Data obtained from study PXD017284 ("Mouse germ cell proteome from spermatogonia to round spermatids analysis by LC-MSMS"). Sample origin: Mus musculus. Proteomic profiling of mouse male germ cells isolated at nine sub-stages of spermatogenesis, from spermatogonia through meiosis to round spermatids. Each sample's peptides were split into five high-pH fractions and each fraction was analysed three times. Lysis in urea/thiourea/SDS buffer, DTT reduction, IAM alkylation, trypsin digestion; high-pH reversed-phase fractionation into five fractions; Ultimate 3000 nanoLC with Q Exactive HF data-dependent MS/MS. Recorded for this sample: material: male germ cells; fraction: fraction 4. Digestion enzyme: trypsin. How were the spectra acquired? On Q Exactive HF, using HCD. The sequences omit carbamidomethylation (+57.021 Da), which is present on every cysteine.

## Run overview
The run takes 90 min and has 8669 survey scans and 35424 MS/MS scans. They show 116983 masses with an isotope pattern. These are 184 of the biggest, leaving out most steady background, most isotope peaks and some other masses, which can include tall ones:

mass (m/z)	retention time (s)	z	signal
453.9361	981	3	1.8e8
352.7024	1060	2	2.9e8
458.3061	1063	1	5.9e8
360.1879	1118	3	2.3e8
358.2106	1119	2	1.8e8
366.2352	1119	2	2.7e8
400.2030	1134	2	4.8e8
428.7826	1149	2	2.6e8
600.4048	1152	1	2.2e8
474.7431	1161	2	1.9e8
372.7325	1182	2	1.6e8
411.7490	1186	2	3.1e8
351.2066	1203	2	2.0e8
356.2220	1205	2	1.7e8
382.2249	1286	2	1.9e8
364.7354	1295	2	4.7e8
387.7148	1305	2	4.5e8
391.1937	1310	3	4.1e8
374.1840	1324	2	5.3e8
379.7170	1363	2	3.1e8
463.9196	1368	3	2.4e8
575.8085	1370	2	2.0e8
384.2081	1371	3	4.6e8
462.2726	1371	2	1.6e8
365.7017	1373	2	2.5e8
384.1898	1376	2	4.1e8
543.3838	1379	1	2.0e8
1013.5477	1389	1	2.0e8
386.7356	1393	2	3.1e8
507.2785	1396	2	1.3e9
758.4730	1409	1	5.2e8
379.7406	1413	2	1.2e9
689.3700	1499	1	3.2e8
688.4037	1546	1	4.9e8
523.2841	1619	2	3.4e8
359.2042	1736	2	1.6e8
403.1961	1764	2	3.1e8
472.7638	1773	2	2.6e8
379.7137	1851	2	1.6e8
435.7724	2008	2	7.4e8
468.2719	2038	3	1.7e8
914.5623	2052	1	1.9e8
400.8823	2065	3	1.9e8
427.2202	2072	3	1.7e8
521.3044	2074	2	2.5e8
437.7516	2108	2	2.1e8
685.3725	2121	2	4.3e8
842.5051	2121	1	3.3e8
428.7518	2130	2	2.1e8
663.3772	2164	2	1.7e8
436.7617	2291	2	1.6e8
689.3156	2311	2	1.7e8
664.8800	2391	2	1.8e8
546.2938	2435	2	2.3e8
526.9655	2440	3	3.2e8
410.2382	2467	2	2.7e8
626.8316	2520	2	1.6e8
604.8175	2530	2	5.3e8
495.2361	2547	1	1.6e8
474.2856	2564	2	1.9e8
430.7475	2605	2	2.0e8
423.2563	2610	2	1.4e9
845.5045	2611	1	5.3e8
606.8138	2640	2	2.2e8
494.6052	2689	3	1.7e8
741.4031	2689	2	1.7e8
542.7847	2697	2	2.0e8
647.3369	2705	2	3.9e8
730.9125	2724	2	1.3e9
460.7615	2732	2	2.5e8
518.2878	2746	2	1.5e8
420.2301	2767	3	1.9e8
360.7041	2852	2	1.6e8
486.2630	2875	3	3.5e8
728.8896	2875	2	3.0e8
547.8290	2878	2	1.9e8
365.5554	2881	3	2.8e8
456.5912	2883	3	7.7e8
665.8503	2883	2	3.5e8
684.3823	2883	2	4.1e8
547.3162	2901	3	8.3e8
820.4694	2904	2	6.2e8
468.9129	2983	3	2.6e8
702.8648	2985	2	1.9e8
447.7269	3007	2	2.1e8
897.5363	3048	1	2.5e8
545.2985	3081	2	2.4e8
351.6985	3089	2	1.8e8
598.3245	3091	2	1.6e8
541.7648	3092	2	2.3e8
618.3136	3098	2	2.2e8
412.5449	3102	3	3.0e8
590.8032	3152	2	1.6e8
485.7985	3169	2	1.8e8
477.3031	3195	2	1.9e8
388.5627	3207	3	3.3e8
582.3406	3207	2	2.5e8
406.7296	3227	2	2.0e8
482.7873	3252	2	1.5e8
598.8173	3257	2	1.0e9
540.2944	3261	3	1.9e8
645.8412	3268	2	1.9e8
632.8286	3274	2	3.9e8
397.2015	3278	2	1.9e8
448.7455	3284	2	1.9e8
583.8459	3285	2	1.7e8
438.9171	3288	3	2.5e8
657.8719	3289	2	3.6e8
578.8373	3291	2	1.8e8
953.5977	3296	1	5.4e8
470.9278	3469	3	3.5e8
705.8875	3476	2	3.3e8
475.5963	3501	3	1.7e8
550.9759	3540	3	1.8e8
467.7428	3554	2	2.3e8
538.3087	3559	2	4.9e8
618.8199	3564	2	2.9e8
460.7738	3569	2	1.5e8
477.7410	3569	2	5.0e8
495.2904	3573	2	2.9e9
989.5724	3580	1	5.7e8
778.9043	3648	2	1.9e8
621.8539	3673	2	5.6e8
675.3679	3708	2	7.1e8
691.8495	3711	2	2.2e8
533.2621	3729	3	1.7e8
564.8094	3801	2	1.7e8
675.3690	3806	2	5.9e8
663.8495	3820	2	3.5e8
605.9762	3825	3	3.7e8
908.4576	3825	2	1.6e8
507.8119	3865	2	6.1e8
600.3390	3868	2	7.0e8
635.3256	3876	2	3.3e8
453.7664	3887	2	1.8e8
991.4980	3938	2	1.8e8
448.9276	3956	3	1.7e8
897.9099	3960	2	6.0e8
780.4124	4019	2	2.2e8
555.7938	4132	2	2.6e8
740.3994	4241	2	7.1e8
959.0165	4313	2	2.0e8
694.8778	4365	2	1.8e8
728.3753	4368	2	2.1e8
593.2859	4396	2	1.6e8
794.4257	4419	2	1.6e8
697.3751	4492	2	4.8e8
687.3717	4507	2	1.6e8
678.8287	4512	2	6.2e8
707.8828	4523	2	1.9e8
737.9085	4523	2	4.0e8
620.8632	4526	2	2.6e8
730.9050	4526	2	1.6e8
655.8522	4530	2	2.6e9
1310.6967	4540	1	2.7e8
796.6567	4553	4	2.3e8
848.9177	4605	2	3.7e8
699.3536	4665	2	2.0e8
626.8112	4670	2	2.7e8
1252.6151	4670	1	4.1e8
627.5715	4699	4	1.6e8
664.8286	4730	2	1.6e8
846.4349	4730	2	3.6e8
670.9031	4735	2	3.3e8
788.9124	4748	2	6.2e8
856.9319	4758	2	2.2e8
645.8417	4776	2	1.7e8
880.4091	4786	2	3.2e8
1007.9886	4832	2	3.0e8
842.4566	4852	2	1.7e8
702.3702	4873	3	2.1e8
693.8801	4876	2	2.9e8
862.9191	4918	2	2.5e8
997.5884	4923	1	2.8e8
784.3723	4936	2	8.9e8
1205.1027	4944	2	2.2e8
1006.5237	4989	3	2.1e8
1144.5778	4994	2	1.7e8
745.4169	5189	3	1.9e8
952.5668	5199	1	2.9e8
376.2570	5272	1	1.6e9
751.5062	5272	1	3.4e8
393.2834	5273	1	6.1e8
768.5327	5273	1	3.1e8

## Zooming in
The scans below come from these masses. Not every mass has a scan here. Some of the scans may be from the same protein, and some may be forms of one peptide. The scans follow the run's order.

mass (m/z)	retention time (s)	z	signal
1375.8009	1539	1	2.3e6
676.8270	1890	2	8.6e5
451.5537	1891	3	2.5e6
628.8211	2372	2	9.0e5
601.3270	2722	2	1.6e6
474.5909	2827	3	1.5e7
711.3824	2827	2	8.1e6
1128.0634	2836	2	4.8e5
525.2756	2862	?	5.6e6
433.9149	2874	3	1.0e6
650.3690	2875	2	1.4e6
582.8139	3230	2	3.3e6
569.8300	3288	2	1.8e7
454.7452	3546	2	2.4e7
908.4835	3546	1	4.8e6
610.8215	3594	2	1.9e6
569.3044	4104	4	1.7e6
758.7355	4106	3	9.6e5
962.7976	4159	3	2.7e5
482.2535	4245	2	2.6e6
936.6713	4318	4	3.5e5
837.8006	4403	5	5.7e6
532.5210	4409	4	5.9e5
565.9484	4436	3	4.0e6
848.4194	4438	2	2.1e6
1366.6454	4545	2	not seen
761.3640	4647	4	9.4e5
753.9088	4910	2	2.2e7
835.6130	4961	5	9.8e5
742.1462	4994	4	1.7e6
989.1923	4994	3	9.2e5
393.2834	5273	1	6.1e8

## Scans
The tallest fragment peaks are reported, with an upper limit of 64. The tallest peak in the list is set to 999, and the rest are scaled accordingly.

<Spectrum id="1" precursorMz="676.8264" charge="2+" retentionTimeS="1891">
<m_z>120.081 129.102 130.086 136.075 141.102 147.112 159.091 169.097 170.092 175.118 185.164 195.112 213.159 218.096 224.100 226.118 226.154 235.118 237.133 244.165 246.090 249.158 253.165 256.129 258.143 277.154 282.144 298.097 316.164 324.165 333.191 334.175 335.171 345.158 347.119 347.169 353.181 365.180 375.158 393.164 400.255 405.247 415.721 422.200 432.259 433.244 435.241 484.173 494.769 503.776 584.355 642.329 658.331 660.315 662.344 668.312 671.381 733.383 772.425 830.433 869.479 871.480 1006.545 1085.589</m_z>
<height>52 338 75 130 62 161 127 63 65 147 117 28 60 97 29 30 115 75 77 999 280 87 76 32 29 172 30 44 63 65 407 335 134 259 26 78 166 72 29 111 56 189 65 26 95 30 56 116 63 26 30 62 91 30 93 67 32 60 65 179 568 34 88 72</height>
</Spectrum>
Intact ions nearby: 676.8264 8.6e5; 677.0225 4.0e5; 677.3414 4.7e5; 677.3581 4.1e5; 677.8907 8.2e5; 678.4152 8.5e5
Annotated peaks: y1 175.118; y5 584.355; y6 671.381; y7 772.425; y8 869.479; y8²⁺ 435.241; y9 1006.545; y9²⁺ 503.776; b2 347.119; b3 484.173; y9-H2O²⁺ 494.769; prec-NH3²⁺ 668.312; imm W 159.091
ID: WCHPTSPNVVR (firm)
Protein: Translation initiation factor eIF2B subunit epsilon (Eif2b5, Q8CHW4)

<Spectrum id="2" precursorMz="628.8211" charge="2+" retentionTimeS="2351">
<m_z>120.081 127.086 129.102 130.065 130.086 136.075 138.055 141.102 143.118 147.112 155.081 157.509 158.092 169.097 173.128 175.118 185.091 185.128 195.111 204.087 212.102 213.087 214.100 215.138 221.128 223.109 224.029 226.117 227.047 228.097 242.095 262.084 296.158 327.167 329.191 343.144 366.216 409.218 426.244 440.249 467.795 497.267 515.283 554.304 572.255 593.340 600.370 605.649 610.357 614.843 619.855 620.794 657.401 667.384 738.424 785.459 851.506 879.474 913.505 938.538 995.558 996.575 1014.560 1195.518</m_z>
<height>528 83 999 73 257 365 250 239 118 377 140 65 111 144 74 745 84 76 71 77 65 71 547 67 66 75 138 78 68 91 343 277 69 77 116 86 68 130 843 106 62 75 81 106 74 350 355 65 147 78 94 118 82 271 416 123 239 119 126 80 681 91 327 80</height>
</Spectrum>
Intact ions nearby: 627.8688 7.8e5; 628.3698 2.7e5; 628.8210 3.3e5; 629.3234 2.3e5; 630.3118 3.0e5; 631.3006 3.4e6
Annotated peaks: y1 175.118; y3 329.191; y4 426.244; y5 554.304; y6 667.384; y7 738.424; y8 851.506; y9 938.538; y10 995.558; b2 262.084; y1-NH3 158.092; y4-NH3 409.218
ID: TCGSLALQPPGR (firm)
Protein: Importin-4 (Ipo4, Q8VI75)

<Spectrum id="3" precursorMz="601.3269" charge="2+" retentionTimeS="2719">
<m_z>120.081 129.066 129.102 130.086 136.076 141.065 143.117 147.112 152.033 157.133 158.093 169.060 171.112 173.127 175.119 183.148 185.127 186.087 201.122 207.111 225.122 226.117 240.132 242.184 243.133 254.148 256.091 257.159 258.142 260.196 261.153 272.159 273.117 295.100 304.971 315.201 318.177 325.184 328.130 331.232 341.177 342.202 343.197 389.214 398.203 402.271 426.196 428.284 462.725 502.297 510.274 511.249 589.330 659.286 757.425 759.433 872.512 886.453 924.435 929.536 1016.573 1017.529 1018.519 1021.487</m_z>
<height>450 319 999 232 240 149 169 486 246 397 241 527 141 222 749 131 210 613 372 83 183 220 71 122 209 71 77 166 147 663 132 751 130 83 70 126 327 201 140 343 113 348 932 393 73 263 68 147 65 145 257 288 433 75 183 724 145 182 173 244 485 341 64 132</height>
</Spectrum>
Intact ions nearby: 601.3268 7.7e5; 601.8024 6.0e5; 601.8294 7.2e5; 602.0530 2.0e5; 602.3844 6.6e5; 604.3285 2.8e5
Annotated peaks: y1 147.112; y2 261.153; y3 318.177; y4 389.214; y5 502.297; y6 589.330; y8 759.433; y9 872.512; y10 929.536; y11 1016.573; b2 186.087; b3 273.117; y1-H2O 129.102; y1-NH3 130.086; y7-NH3²⁺ 343.197; b2-NH3 169.060; b3-NH3 256.091; b5-NH3 426.196; a2 158.093; int(SGL-H2O) 240.132; int(SLA-H2O) 254.148; int(SGL) 258.142; int(SLA) 272.159
ID: GQSGLGLSLAGNK (firm)
Protein: Multiple PDZ domain protein (Mpdz, Q8VBX6)

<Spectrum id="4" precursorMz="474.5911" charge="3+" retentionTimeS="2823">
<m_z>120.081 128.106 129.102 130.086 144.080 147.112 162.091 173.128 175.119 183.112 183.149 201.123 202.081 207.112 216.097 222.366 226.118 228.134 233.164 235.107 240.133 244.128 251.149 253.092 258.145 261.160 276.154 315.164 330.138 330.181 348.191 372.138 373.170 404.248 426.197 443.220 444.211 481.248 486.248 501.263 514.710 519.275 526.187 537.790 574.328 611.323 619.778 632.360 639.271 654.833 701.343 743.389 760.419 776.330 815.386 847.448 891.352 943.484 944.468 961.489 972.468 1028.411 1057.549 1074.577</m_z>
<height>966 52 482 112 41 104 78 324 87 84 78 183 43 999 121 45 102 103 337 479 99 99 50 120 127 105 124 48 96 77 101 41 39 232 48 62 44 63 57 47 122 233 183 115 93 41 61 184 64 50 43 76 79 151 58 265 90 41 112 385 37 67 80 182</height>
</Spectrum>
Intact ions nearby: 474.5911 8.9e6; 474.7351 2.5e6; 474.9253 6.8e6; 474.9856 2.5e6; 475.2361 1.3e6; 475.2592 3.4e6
Annotated peaks: y1 147.112; y2 276.154; y3 404.248; y4 519.275; y5 632.360; y6 760.419; y7 847.448; y8 961.489; y8²⁺ 481.248; y9 1074.577; y9²⁺ 537.790; y10²⁺ 611.323; y11²⁺ 654.833; b2 201.123; b3 348.191; y1-H2O 129.102; y1-NH3 130.086; y2-H2O 258.145; y4-H2O 501.263; y6-NH3 743.389; y8-H2O 943.484; y8-NH3 944.468; y9-NH3 1057.549; b2-H2O 183.112; b3-H2O 330.181; a2 173.128; int(NS) 202.081; int(SF-CO) 207.112; int(SQ) 216.097; int(LN) 228.134; int(FL-CO) 233.164; int(SF) 235.107; int(DK) 244.128; int(FL) 261.160; int(LNS) 315.164; int(NSQ) 330.138; int(DKE) 373.170; int(LNSQ) 443.220; imm F 120.081
ID: ISFLNSQIDKEK (firm)
Protein: Synaptonemal complex central element protein 1 (Syce1, Q9D495)

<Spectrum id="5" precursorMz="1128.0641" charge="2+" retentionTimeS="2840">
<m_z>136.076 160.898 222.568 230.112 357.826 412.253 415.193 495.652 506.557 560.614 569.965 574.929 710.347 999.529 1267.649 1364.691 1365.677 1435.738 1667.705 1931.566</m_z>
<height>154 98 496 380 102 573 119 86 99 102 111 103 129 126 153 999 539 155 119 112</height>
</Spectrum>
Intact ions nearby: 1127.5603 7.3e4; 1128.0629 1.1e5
Annotated peaks: -
ID: unknown

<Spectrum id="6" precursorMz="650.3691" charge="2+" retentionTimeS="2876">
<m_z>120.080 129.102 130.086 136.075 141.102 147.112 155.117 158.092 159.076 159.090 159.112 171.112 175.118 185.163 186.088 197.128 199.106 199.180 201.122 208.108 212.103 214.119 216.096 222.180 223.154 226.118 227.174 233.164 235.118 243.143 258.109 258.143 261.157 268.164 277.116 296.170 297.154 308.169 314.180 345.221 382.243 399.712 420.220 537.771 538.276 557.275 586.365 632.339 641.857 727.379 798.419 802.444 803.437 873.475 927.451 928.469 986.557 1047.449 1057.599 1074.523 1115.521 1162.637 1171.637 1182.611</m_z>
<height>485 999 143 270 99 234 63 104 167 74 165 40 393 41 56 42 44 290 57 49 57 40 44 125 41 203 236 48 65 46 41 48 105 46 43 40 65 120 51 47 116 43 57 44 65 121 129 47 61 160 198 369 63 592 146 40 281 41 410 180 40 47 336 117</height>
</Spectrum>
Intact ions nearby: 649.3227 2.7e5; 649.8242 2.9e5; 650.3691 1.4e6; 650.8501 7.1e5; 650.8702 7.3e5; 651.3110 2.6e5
Annotated peaks: y1 175.118; y3 345.221; y5 586.365; y7 802.444; y8 873.475; y9 986.557; y10 1057.599; y11 1171.637; b2 243.143; b3 314.180; y1-NH3 158.092; b2-NH3 226.118; b3-H2O 296.170; b3-NH3 297.154; prec-NH3²⁺ 641.857
ID: KNALASEIQGLR (firm)
Protein: Multiple PDZ domain protein (Mpdz, Q8VBX6)

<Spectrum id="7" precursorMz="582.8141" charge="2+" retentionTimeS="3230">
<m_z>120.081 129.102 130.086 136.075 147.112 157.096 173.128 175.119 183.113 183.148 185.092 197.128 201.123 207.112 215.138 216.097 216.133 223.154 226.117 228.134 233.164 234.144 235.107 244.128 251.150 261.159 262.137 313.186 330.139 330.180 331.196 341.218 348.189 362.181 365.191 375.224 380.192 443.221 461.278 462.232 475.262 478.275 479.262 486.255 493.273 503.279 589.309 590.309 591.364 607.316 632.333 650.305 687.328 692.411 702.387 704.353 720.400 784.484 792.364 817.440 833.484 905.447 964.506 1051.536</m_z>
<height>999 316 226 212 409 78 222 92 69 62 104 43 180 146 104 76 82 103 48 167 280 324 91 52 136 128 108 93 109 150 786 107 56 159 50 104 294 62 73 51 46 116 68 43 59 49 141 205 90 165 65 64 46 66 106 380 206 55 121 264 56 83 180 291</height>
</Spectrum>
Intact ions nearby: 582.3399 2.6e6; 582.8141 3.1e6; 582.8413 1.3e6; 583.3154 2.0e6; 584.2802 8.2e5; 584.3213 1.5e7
Compared with scan 4, the neutral mass is about 257.14 Da lighter. Recurring here: scan 4's b2, b3 and y1. Moved by the same mass: that scan's y4 to 262.137 (y2 here), y5 to 375.224 (y3 here), y6 to 503.279 (y4 here), y7 to 590.309 (y5 here), y8 to 704.353 (y6 here).
Annotated peaks: y1 147.112; y2 262.137; y3 375.224; y4 503.279; y5 590.309; y6 704.353; y7 817.440; y8 964.506; y9 1051.536; b2 201.123; b3 348.189; b4 461.278; y1-H2O 129.102; y1-NH3 130.086; y2-H2O 244.128; y4-NH3 486.255; y6-NH3 687.328; b2-H2O 183.113; b3-H2O 330.180; a2 173.128; int(SF-CO) 207.112; int(SQ) 216.097; int(LN) 228.134; int(FL-CO) 233.164; int(SF) 235.107; int(FL) 261.159; int(NSQ) 330.139; int(LNSQ) 443.221; int(SFLN) 462.232; imm F 120.081
ID: ISFLNSQIDK (firm)
Protein: Synaptonemal complex central element protein 1 (Syce1, Q9D495)
Another precursor seems to contribute: ELHINLIPSK (2+), giving y2 234.144; y3 331.196; b3 380.192; b4 493.273; b5 607.316; b6 720.400; y7 784.484; b7 833.484

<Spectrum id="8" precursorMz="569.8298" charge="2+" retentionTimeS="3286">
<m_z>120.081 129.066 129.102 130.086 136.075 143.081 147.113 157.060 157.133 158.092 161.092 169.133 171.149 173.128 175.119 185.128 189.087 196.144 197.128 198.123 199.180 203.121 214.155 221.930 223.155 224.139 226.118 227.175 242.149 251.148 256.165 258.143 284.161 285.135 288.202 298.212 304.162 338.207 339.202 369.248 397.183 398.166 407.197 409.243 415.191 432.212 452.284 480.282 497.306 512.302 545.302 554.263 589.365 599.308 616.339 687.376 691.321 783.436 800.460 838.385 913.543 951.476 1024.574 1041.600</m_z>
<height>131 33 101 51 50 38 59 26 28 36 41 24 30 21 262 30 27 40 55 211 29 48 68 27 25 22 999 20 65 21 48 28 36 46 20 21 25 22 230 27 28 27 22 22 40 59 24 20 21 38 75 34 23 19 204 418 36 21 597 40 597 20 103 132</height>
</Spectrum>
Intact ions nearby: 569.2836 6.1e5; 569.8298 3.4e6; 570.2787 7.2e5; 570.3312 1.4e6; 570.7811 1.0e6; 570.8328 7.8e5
Annotated peaks: y1 175.119; y2 304.162; y4 545.302; y5 616.339; y6 687.376; y7 800.460; y8 913.543; y9 1041.600; b2 226.118; b3 339.202; b4 452.284; y1-NH3 158.092; y3-NH3 415.191; y5-NH3 599.308; y7-NH3 783.436; y9-NH3 1024.574; y9-H2O²⁺ 512.302; a2 198.123; int(AA) 143.081; int(LA-CO) 157.133; int(LA) 185.128; int(IL-CO) 199.180; int(QI-CO) 214.155; int(IL) 227.175; int(QI) 242.149; int(LAA) 256.165; int(ILA) 298.212; int(ILAA) 369.248
ID: PQILAALQER (firm)
Protein: Nucleosome assembly protein 1-like 1 (Nap1l1, P28656)

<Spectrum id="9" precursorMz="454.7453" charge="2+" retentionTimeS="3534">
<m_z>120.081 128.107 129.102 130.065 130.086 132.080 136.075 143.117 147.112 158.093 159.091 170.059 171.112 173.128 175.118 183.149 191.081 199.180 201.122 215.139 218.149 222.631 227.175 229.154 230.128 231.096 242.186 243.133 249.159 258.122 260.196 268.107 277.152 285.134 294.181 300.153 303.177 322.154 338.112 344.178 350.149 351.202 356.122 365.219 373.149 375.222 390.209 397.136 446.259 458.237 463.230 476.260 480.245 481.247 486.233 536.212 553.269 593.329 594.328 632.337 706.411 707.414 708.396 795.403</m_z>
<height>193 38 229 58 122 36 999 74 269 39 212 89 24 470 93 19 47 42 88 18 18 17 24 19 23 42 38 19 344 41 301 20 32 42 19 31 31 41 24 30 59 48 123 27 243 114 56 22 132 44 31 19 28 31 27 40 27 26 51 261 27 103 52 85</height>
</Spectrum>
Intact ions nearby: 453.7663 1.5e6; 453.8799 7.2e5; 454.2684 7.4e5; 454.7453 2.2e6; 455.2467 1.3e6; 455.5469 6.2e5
Annotated peaks: y1 147.112; y2 260.196; y3 375.222; y4 446.259; y5 632.337; y6 795.403; b2 277.152; b3 463.230; y1-H2O 129.102; y1-NH3 130.086; y2-H2O 242.186; a2 249.159; int(WA-CO) 230.128; int(WA) 258.122; int(ADL) 300.153; int(YW-CO) 322.154; int(YW) 350.149; int(WAD) 373.149; int(WADL) 486.233; int(YWAD) 536.212; imm Y 136.075; imm W 159.091
ID: LYWADLK (firm)
Protein: Transferrin receptor protein 1 (Tfrc, Q62351)

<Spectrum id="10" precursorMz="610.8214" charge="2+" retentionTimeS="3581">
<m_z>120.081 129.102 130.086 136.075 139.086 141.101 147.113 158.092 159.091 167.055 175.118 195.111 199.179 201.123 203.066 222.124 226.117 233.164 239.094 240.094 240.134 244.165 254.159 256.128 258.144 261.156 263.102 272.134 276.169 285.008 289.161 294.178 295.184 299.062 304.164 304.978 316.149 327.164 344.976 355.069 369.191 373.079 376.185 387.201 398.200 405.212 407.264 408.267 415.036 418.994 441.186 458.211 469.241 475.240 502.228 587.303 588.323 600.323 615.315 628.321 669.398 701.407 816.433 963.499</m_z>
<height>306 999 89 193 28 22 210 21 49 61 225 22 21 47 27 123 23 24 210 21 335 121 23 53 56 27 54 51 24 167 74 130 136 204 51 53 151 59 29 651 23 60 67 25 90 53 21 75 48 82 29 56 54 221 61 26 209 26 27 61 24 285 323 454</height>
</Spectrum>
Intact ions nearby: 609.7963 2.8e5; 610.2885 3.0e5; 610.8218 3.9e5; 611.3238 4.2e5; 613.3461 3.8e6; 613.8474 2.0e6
Annotated peaks: y1 175.118; y2 289.161; y3 475.240; y4 588.323; y5 701.407; y6 816.433; y7 963.499; b2 258.144; b3 405.212; y1-NH3 158.092; y2-NH3 272.134; y3-NH3 458.211; b2-H2O 240.134; b3-H2O 387.201; b4-H2O 502.228; b5-H2O 615.315; int(FDL) 376.185; imm F 120.081; imm W 159.091
ID: EKFDLIWNR (firm)
Protein: ATP synthase mitochondrial F1 complex assembly factor 1 (Atpaf1, Q811I0)

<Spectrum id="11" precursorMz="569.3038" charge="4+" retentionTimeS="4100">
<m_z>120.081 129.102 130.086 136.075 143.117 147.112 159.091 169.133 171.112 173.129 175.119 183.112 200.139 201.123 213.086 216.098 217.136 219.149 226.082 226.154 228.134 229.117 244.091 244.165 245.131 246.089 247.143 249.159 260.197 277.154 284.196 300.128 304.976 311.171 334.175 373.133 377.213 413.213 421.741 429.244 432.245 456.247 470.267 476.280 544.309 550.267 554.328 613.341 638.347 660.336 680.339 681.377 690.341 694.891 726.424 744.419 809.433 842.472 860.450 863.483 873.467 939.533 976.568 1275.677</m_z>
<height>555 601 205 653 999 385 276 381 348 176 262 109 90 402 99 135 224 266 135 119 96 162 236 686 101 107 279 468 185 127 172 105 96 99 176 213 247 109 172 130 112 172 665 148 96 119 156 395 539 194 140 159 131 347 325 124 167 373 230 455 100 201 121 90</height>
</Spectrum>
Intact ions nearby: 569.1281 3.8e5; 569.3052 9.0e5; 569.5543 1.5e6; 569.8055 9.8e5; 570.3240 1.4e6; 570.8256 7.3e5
Annotated peaks: y1 175.119; y3 377.213; y4 476.280; y5 613.341; y6 726.424; y7 863.483; y7²⁺ 432.245; y8 976.568; y11²⁺ 638.347; y12²⁺ 694.891; y13²⁺ 744.419; y15²⁺ 873.467; b2 171.112; b3 284.196; y9-NH3²⁺ 544.309; a2 143.117; int(GNQ) 300.128; int(NEE) 373.133; int(LGNQ) 413.213
ID: GILMNEEVLGNQIHLHVTTR (firm)
Protein: Translation initiation factor eIF2B subunit epsilon (Eif2b5, Q8CHW4)

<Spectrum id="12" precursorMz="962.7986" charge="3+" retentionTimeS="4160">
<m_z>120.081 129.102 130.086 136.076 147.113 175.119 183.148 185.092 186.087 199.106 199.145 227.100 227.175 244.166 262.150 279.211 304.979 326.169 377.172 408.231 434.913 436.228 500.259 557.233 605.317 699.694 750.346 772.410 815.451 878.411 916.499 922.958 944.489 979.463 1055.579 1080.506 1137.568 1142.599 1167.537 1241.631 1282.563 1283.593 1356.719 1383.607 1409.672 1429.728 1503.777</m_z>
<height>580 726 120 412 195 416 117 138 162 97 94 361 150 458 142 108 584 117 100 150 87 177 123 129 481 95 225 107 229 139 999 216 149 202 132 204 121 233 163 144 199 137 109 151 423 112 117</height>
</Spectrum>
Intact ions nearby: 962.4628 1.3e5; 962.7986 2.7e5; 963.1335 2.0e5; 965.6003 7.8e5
Annotated peaks: y1 175.119; y2 262.150; y4 500.259; y6 750.346; y7 878.411; y8 979.463; y9 1080.506; y10 1167.537; y11 1282.563; y12 1383.607; b4 605.317; b6 815.451; b6²⁺ 408.231; b7 916.499; b9 1142.599; int(TP) 199.106; int(PE) 227.100; int(PEV) 326.169; imm F 120.081; imm Y 136.076
ID: RWVYPLTPEVNFTDSTTQSYTHSR at M+1 (firm)
Protein: Translation initiation factor eIF2B subunit epsilon (Eif2b5, Q8CHW4)

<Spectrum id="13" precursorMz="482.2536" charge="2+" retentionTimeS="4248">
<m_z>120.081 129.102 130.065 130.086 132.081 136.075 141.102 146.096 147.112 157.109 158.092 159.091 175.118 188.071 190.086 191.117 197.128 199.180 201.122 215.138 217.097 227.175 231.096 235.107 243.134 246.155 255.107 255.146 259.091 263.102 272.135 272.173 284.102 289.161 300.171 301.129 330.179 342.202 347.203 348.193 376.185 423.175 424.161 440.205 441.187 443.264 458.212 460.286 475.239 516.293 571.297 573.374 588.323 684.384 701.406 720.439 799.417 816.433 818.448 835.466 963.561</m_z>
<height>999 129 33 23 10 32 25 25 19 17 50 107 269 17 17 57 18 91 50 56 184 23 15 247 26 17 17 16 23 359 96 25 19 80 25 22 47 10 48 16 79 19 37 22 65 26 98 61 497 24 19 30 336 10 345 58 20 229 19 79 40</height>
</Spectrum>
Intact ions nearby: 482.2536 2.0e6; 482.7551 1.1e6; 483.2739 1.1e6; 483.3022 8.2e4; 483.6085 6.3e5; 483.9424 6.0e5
Relative to scan 10, the neutral mass is about 257.14 Da lighter. Shared peaks include that scan's y1, y2, y3, y4, y5 and y6.
Annotated peaks: y1 175.118; y2 289.161; y3 475.239; y4 588.323; y5 701.406; y6 816.433; b2 263.102; b3 376.185; y1-H2O 157.109; y1-NH3 158.092; y2-NH3 272.135; y3-NH3 458.212; y4-NH3 571.297; y5-NH3 684.384; a2 235.107; a3 348.193; int(LI-CO) 199.180; int(LI) 227.175; int(IW-CO) 272.173; int(IW) 300.171; int(WN) 301.129; int(DLI) 342.202; imm F 120.081; imm W 159.091
ID: FDLIWNR (firm)
Protein: ATP synthase mitochondrial F1 complex assembly factor 1 (Atpaf1, Q811I0)

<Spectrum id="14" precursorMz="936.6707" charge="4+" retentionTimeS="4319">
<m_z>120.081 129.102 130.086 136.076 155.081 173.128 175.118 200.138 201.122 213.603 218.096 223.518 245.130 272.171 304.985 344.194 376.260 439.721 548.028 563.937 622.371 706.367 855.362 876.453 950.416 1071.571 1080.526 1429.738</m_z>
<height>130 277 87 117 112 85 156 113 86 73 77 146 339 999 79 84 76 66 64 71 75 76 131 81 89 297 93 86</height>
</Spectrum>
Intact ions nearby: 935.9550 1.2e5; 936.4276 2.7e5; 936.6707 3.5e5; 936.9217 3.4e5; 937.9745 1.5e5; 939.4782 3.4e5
Annotated peaks: -
ID: not identified

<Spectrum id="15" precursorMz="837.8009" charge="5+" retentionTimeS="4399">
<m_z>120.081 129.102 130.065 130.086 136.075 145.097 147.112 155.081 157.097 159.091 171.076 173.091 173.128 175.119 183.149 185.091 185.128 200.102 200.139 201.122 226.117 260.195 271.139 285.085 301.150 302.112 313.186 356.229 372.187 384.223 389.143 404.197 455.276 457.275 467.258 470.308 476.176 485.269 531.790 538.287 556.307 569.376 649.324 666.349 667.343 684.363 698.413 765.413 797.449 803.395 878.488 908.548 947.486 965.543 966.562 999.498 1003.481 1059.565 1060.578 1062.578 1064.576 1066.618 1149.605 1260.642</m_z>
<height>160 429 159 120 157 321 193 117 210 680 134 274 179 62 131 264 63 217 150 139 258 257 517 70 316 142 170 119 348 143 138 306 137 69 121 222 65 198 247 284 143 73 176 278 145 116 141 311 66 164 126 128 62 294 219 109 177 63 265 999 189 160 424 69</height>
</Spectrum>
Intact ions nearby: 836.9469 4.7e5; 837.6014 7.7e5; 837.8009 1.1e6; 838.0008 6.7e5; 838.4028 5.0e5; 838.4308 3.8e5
Annotated peaks: -
ID: not identified

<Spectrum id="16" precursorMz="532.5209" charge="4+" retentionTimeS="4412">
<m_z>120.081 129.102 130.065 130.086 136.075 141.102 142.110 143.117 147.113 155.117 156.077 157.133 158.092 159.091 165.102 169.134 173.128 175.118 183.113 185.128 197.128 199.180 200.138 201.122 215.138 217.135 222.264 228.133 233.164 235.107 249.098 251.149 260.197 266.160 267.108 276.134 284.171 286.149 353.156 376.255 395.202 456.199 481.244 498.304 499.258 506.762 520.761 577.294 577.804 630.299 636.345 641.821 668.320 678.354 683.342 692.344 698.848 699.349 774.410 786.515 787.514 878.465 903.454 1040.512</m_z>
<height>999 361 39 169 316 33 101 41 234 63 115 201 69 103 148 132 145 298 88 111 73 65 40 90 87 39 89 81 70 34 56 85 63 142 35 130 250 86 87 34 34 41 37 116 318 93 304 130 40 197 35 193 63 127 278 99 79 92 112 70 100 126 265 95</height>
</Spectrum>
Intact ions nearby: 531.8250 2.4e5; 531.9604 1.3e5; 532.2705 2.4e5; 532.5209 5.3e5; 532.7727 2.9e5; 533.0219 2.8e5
Annotated peaks: y1 147.113; y2 284.171; y4 499.258; y5 630.299; b4 498.304; b6 774.410; b7 903.454; b8 1040.512; b8²⁺ 520.761; b9²⁺ 577.294; b10²⁺ 641.821; b11²⁺ 692.344; y1-H2O 129.102; y1-NH3 130.086; y2-H2O 266.160; y3-NH3 395.202; y4-H2O 481.244; y11-NH3²⁺ 668.320; b11-H2O²⁺ 683.342; int(TL-H2O) 197.128; int(TL) 215.138; int(EH-H2O) 249.098; int(HL) 251.149; int(EH) 267.108; int(SQH) 353.156; imm F 120.081
ID: LRLDFEEHLETLMSQHK at M+1 (firm)
Protein: Synaptonemal complex central element protein 1 (Syce1, Q9D495)

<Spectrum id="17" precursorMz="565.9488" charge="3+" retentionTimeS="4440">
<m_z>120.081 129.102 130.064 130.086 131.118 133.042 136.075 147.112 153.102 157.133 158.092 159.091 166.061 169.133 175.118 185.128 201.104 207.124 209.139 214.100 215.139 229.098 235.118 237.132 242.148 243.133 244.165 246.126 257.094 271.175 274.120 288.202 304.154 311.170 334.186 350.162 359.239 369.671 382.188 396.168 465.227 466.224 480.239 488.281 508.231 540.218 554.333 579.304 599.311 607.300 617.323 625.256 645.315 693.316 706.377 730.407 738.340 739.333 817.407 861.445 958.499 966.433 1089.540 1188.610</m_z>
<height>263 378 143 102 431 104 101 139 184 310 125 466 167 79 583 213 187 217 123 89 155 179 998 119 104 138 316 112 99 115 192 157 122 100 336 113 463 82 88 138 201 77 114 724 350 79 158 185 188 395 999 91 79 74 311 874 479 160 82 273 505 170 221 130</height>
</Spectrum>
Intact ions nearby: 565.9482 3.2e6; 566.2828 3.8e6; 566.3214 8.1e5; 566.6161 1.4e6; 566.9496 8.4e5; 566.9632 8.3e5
Annotated peaks: y1 175.118; y2 288.202; y3 359.239; y4 488.281; y5 617.323; y6 730.407; y7 861.445; y8 958.499; y9 1089.540; y10 1188.610; b2 274.120; b4 508.231; b5 607.300; b5²⁺ 304.154; b6 738.340; b6²⁺ 369.671; b8 966.433; y1-NH3 158.092; y2-NH3 271.175; y5-H2O 599.311; a2 246.126; a4 480.239; a5 579.304; int(AL-CO) 157.133; int(AL) 185.128; int(MP-CO) 201.104; int(PH-CO) 207.124; int(HV-CO) 209.139; int(LE-CO) 215.139; int(MP) 229.098; int(PH) 235.118; int(HV) 237.132; int(LE) 243.133; int(PHV) 334.186; int(PHVM) 465.227; int(PHVMPM) 693.316; imm C(cam) 133.042
ID: LCPHVMPMLEEALR (firm)
Protein: Importin-4 (Ipo4, Q8VI75)

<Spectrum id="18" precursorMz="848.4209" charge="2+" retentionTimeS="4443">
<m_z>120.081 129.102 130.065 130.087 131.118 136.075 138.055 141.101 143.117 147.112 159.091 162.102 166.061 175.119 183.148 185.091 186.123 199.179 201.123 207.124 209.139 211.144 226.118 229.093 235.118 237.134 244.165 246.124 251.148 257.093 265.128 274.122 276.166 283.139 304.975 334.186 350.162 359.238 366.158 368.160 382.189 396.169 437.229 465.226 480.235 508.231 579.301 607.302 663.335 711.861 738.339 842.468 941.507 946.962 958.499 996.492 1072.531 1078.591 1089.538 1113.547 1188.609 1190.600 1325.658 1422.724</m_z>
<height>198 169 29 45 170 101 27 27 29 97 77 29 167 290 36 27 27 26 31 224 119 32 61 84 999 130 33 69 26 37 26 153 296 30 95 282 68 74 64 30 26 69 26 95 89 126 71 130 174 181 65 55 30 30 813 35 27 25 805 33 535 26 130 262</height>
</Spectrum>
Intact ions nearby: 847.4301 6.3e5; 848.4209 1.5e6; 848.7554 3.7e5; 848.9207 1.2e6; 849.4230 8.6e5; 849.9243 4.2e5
The same neutral mass as scan 17, in a different charge state and at about the same time. Shared peaks include scan 17's b4, b5, b6, y1, y3, y8, y9 and y10.
Annotated peaks: y1 175.119; y3 359.238; y8 958.499; y9 1089.538; y10 1188.609; y11 1325.658; y11²⁺ 663.335; y12 1422.724; y12²⁺ 711.861; b2 274.122; b4 508.231; b5 607.302; b6 738.339; a2 246.124; a4 480.235; a5 579.301; int(PH-CO) 207.124; int(HV-CO) 209.139; int(PH) 235.118; int(HV) 237.134; int(PHV) 334.186; int(PHVM) 465.226
ID: LCPHVMPMLEEALR (firm)
Protein: Importin-4 (Ipo4, Q8VI75)

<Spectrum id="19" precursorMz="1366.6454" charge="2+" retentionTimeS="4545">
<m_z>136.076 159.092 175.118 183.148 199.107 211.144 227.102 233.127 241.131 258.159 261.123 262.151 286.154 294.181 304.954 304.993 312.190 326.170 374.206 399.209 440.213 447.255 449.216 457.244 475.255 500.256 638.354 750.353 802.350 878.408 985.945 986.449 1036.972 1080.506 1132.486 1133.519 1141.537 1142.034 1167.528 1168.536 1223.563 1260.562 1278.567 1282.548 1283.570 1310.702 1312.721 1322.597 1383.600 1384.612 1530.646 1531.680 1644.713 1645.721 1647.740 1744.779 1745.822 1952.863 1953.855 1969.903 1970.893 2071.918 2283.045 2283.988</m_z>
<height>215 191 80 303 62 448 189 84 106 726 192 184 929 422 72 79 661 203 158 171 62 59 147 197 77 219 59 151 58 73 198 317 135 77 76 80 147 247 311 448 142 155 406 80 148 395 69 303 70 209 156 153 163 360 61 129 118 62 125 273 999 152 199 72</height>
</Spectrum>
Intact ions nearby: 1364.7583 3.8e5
Annotated peaks: y1 175.118; y2 262.151; y3 399.209; y4 500.256; y6 750.353; y7 878.408; y9 1080.506; y10 1167.528; y11 1282.548; y12 1383.600; y14 1645.721; y15 1744.779; y17 1970.893; y17²⁺ 985.945; y18 2071.918; y20²⁺ 1141.537; b2 286.154; b3 449.216; b22²⁺ 1278.567; y17-H2O 1952.863; y17-NH3 1953.855; a2 258.159; int(PL-CO) 183.148; int(TP) 199.107; int(PL) 211.144; int(PE) 227.102; int(YP-CO) 233.127; int(YP) 261.123; int(PLT-H2O) 294.181; int(PLT) 312.190; int(PEV) 326.170; int(YPL) 374.206; int(YPLT) 475.255; imm Y 136.076; imm W 159.092; y17²⁺ M+1 986.449; y20²⁺ M+1 1142.034; y10 M+1 1168.536; y12 M+1 1384.612
ID: WVYPLTPEVN(deam)FTDSTTQSYTHSR at M+2 (good); else WVYPLTPEVNFTDSTTQSYTHSR at M+3 (speculative)
A deamidated peptide is hard to tell from a heavier isotope of the unmodified one.
Protein: Translation initiation factor eIF2B subunit epsilon (Eif2b5, Q8CHW4)

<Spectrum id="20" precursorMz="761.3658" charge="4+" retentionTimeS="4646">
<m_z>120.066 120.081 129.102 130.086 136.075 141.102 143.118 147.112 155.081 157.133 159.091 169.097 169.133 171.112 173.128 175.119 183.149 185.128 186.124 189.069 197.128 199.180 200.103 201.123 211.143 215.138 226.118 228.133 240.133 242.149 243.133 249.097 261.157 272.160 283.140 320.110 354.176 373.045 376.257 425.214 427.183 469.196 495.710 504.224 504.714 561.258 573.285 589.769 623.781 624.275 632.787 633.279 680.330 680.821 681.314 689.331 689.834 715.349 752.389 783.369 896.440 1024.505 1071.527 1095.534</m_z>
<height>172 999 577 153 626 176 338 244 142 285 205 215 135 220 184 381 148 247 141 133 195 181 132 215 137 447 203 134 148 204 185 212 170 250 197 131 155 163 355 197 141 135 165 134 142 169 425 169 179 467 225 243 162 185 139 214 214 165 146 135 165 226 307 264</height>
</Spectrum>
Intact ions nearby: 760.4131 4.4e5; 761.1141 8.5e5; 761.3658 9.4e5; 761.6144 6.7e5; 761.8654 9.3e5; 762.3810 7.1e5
Annotated peaks: y1 120.066; b7²⁺ 427.183; y2-H2O 215.138; y3-H2O 272.160; b2-NH3 249.097; b8-NH3²⁺ 469.196; b9-H2O²⁺ 504.224; b9-NH3²⁺ 504.714; b10-NH3²⁺ 561.258; b11-NH3²⁺ 589.769; b12-H2O²⁺ 632.787; b12-NH3²⁺ 633.279; b13-H2O²⁺ 689.331; b13-NH3²⁺ 689.834; int(ALG) 242.149; int(MMG) 320.110; imm F 120.081
ID: QHTDSFHTALGSLPNDKAQELQAMMGLT at M+1 (tentative)
Protein: Importin-4 (Ipo4, Q8VI75), if the peptide is right

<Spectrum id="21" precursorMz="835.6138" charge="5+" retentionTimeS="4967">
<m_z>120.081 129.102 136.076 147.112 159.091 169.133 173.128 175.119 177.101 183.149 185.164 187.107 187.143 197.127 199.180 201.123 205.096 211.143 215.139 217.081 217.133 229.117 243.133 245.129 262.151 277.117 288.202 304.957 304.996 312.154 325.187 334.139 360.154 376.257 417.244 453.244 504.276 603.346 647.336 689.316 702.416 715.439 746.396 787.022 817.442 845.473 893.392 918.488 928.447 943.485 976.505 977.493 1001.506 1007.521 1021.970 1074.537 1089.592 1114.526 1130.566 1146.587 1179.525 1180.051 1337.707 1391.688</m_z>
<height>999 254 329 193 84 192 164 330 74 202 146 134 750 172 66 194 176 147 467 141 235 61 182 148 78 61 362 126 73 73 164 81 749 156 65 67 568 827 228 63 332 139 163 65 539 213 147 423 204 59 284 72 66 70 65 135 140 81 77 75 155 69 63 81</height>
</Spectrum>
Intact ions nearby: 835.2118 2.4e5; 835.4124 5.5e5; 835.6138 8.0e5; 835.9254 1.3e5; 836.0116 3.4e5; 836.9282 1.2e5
Annotated peaks: y1 175.119; y2 288.202; y3 417.244; y4 504.276; y5 603.346; y6 702.416; y7 817.442; y8 918.488; y10 1146.587; y11²⁺ 647.336; b2 215.139; b2-H2O 197.127; a2 187.143; int(LP-CO) 183.149; int(VS) 187.107; int(DL-CO) 201.123; int(LP) 211.143; int(TD) 217.081; int(PF-CO) 217.133; int(DL) 229.117; int(EL) 243.133; int(PF) 245.129; int(PVQ) 325.187; int(PFD) 360.154; int(PVQQ) 453.244; int(PFDLTD) 689.316; imm F 120.081; imm Y 136.076; imm W 159.091
ID: TLPVQQKPDCRPYWEKDDPSMPLPFDLTDVVSELR at M+2 (good)
Protein: Alpha-ketoglutarate-dependent dioxygenase FTO (Fto, Q8BGW1)

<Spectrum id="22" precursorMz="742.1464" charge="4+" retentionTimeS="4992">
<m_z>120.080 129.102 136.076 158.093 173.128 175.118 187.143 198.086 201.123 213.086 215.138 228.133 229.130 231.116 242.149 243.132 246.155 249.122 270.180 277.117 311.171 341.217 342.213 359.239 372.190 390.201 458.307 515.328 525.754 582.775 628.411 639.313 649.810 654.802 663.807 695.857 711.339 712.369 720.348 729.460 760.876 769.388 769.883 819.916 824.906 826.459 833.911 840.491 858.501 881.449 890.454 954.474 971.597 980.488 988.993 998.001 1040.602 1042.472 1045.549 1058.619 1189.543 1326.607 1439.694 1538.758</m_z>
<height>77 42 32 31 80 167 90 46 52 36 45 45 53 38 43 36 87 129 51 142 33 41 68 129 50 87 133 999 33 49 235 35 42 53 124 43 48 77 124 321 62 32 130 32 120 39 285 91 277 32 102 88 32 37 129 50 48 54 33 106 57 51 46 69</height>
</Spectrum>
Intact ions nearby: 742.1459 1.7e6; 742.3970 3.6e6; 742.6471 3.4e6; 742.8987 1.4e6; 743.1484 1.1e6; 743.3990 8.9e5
Annotated peaks: y1 175.118; y2 246.155; y3 359.239; y4 458.307; y5 515.328; y6 628.411; y7 729.460; y8 858.501; y10 1058.619; b2 277.117; b3 390.201; b9 1042.472; b10 1189.543; b11 1326.607; b11²⁺ 663.807; b12 1439.694; b12²⁺ 720.348; b13 1538.758; b13²⁺ 769.883; b14²⁺ 833.911; b15²⁺ 890.454; b17²⁺ 998.001; y1-NH3 158.093; y2-NH3 229.130; y3-NH3 342.213; y8-H2O 840.491; y10-H2O 1040.602; b3-H2O 372.190; b11-H2O²⁺ 654.802; b12-H2O²⁺ 711.339; b13-H2O²⁺ 760.876; b14-H2O²⁺ 824.906; b15-H2O²⁺ 881.449; b17-H2O²⁺ 988.993; a2 249.122; int(SL-CO) 173.128; int(LT-CO) 187.143; int(SL) 201.123; int(LT) 215.138; int(VQ) 228.133; int(QI) 242.149; int(LE) 243.132; int(LGV) 270.180; int(LVQ) 341.217; imm F 120.080
ID: EFLLTGHEDFHLVQIQSLETLGVLAR (firm)
Protein: Importin-4 (Ipo4, Q8VI75)

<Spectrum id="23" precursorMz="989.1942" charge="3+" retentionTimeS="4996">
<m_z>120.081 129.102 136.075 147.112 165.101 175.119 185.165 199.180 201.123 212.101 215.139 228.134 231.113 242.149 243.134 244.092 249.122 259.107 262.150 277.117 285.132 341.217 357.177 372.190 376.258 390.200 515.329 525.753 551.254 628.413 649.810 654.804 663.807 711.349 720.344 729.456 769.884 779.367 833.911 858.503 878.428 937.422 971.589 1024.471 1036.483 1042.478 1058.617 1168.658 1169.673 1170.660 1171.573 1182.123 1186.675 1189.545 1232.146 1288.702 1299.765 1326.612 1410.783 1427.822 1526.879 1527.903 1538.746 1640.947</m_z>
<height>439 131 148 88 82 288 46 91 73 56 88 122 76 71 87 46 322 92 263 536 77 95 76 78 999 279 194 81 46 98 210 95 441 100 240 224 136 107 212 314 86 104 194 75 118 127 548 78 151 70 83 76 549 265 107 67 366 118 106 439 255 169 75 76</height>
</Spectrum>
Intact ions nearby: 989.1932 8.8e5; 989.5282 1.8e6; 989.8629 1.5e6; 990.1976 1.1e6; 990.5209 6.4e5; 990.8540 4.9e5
The same neutral mass as scan 22, at another charge and at about the same time. Recurring here: scan 22's b13²⁺, b14²⁺, y1, y5, y6, y7, y8 and y10.
Annotated peaks: y1 175.119; y5 515.329; y6 628.413; y7 729.456; y8 858.503; y9 971.589; y10 1058.617; y11 1186.675; y12 1299.765; y13 1427.822; y14 1526.879; y22²⁺ 1232.146; y23²⁺ 1288.702; b2 277.117; b3 390.200; b9 1042.478; b10 1189.545; b11 1326.612; b11²⁺ 663.807; b12²⁺ 720.344; b13 1538.746; b13²⁺ 769.884; b14²⁺ 833.911; y11-H2O 1168.658; y13-NH3 1410.783; b2-H2O 259.107; b3-H2O 372.190; b9-H2O 1024.471; b11-H2O²⁺ 654.804; b12-H2O²⁺ 711.349; a2 249.122; int(SL) 201.123; int(LT) 215.139; int(VQ) 228.134; int(QI) 242.149; int(LE) 243.134; int(FH) 285.132; int(LVQ) 341.217; imm F 120.081
ID: EFLLTGHEDFHLVQIQSLETLGVLAR (firm)
Protein: Importin-4 (Ipo4, Q8VI75)

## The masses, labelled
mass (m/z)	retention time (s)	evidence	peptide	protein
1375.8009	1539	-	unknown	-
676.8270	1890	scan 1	WCHPTSPNVVR	Eif2b5
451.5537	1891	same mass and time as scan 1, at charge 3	WCHPTSPNVVR	Eif2b5
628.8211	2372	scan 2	TCGSLALQPPGR	Ipo4
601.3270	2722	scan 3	GQSGLGLSLAGNK	Mpdz
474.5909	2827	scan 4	ISFLNSQIDKEK	Syce1
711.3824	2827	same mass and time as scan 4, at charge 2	ISFLNSQIDKEK	Syce1
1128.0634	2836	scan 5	unknown	-
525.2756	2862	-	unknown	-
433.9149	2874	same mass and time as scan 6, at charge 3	KNALASEIQGLR	Mpdz
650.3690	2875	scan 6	KNALASEIQGLR	Mpdz
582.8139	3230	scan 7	ISFLNSQIDK	Syce1
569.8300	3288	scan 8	PQILAALQER	Nap1l1
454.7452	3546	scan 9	LYWADLK	Tfrc
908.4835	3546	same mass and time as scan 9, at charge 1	LYWADLK	Tfrc
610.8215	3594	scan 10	EKFDLIWNR	Atpaf1
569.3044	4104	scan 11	GILMNEEVLGNQIHLHVTTR	Eif2b5
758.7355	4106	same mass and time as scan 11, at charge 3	GILMNEEVLGNQIHLHVTTR	Eif2b5
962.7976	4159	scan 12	RWVYPLTPEVNFTDSTTQSYTHSR at M+1	Eif2b5
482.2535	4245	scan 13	FDLIWNR	Atpaf1
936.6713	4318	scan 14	unknown	-
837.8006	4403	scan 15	unknown	-
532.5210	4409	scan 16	LRLDFEEHLETLMSQHK at M+1	Syce1
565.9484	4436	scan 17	LCPHVMPMLEEALR	Ipo4
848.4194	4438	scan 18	LCPHVMPMLEEALR	Ipo4
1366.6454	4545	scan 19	WVYPLTPEVN(deam)FTDSTTQSYTHSR at M+2	Eif2b5
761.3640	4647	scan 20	QHTDSFHTALGSLPNDKAQELQAMMGLT at M+1 (uncertain)	Ipo4, if the peptide is right
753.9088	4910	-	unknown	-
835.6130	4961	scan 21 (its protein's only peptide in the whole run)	TLPVQQKPDCRPYWEKDDPSMPLPFDLTDVVSELR at M+2	Fto (rests on one peptide)
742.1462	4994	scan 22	EFLLTGHEDFHLVQIQSLETLGVLAR	Ipo4
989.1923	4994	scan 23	EFLLTGHEDFHLVQIQSLETLGVLAR	Ipo4
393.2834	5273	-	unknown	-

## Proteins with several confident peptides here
- Scans 1, 11, 12 and 19: 4 peptides of Translation initiation factor eIF2B subunit epsilon (Eif2b5, Q8CHW4). These scans cover residues 107-117, 271-290 and 312-335 of its 717 residues.
- Scans 2, 17, 18, 22 and 23: 3 peptides of Importin-4 (Ipo4, Q8VI75). These scans cover residues 349-362, 528-553 and 783-794 of its 1082 residues. Scan 20 may belong here too.
- Scans 3 and 6: 2 peptides of Multiple PDZ domain protein (Mpdz, Q8VBX6). These scans cover residues 1344-1356 and 1835-1846 of its 2055 residues.
- Scans 4, 7 and 16: 3 peptides of Synaptonemal complex central element protein 1 (Syce1, Q9D495). These scans cover residues 139-150 and 156-172 of its 329 residues.
- Scans 10 and 13: 2 peptides of ATP synthase mitochondrial F1 complex assembly factor 1 (Atpaf1, Q811I0). These scans cover residues 178-186 of its 324 residues.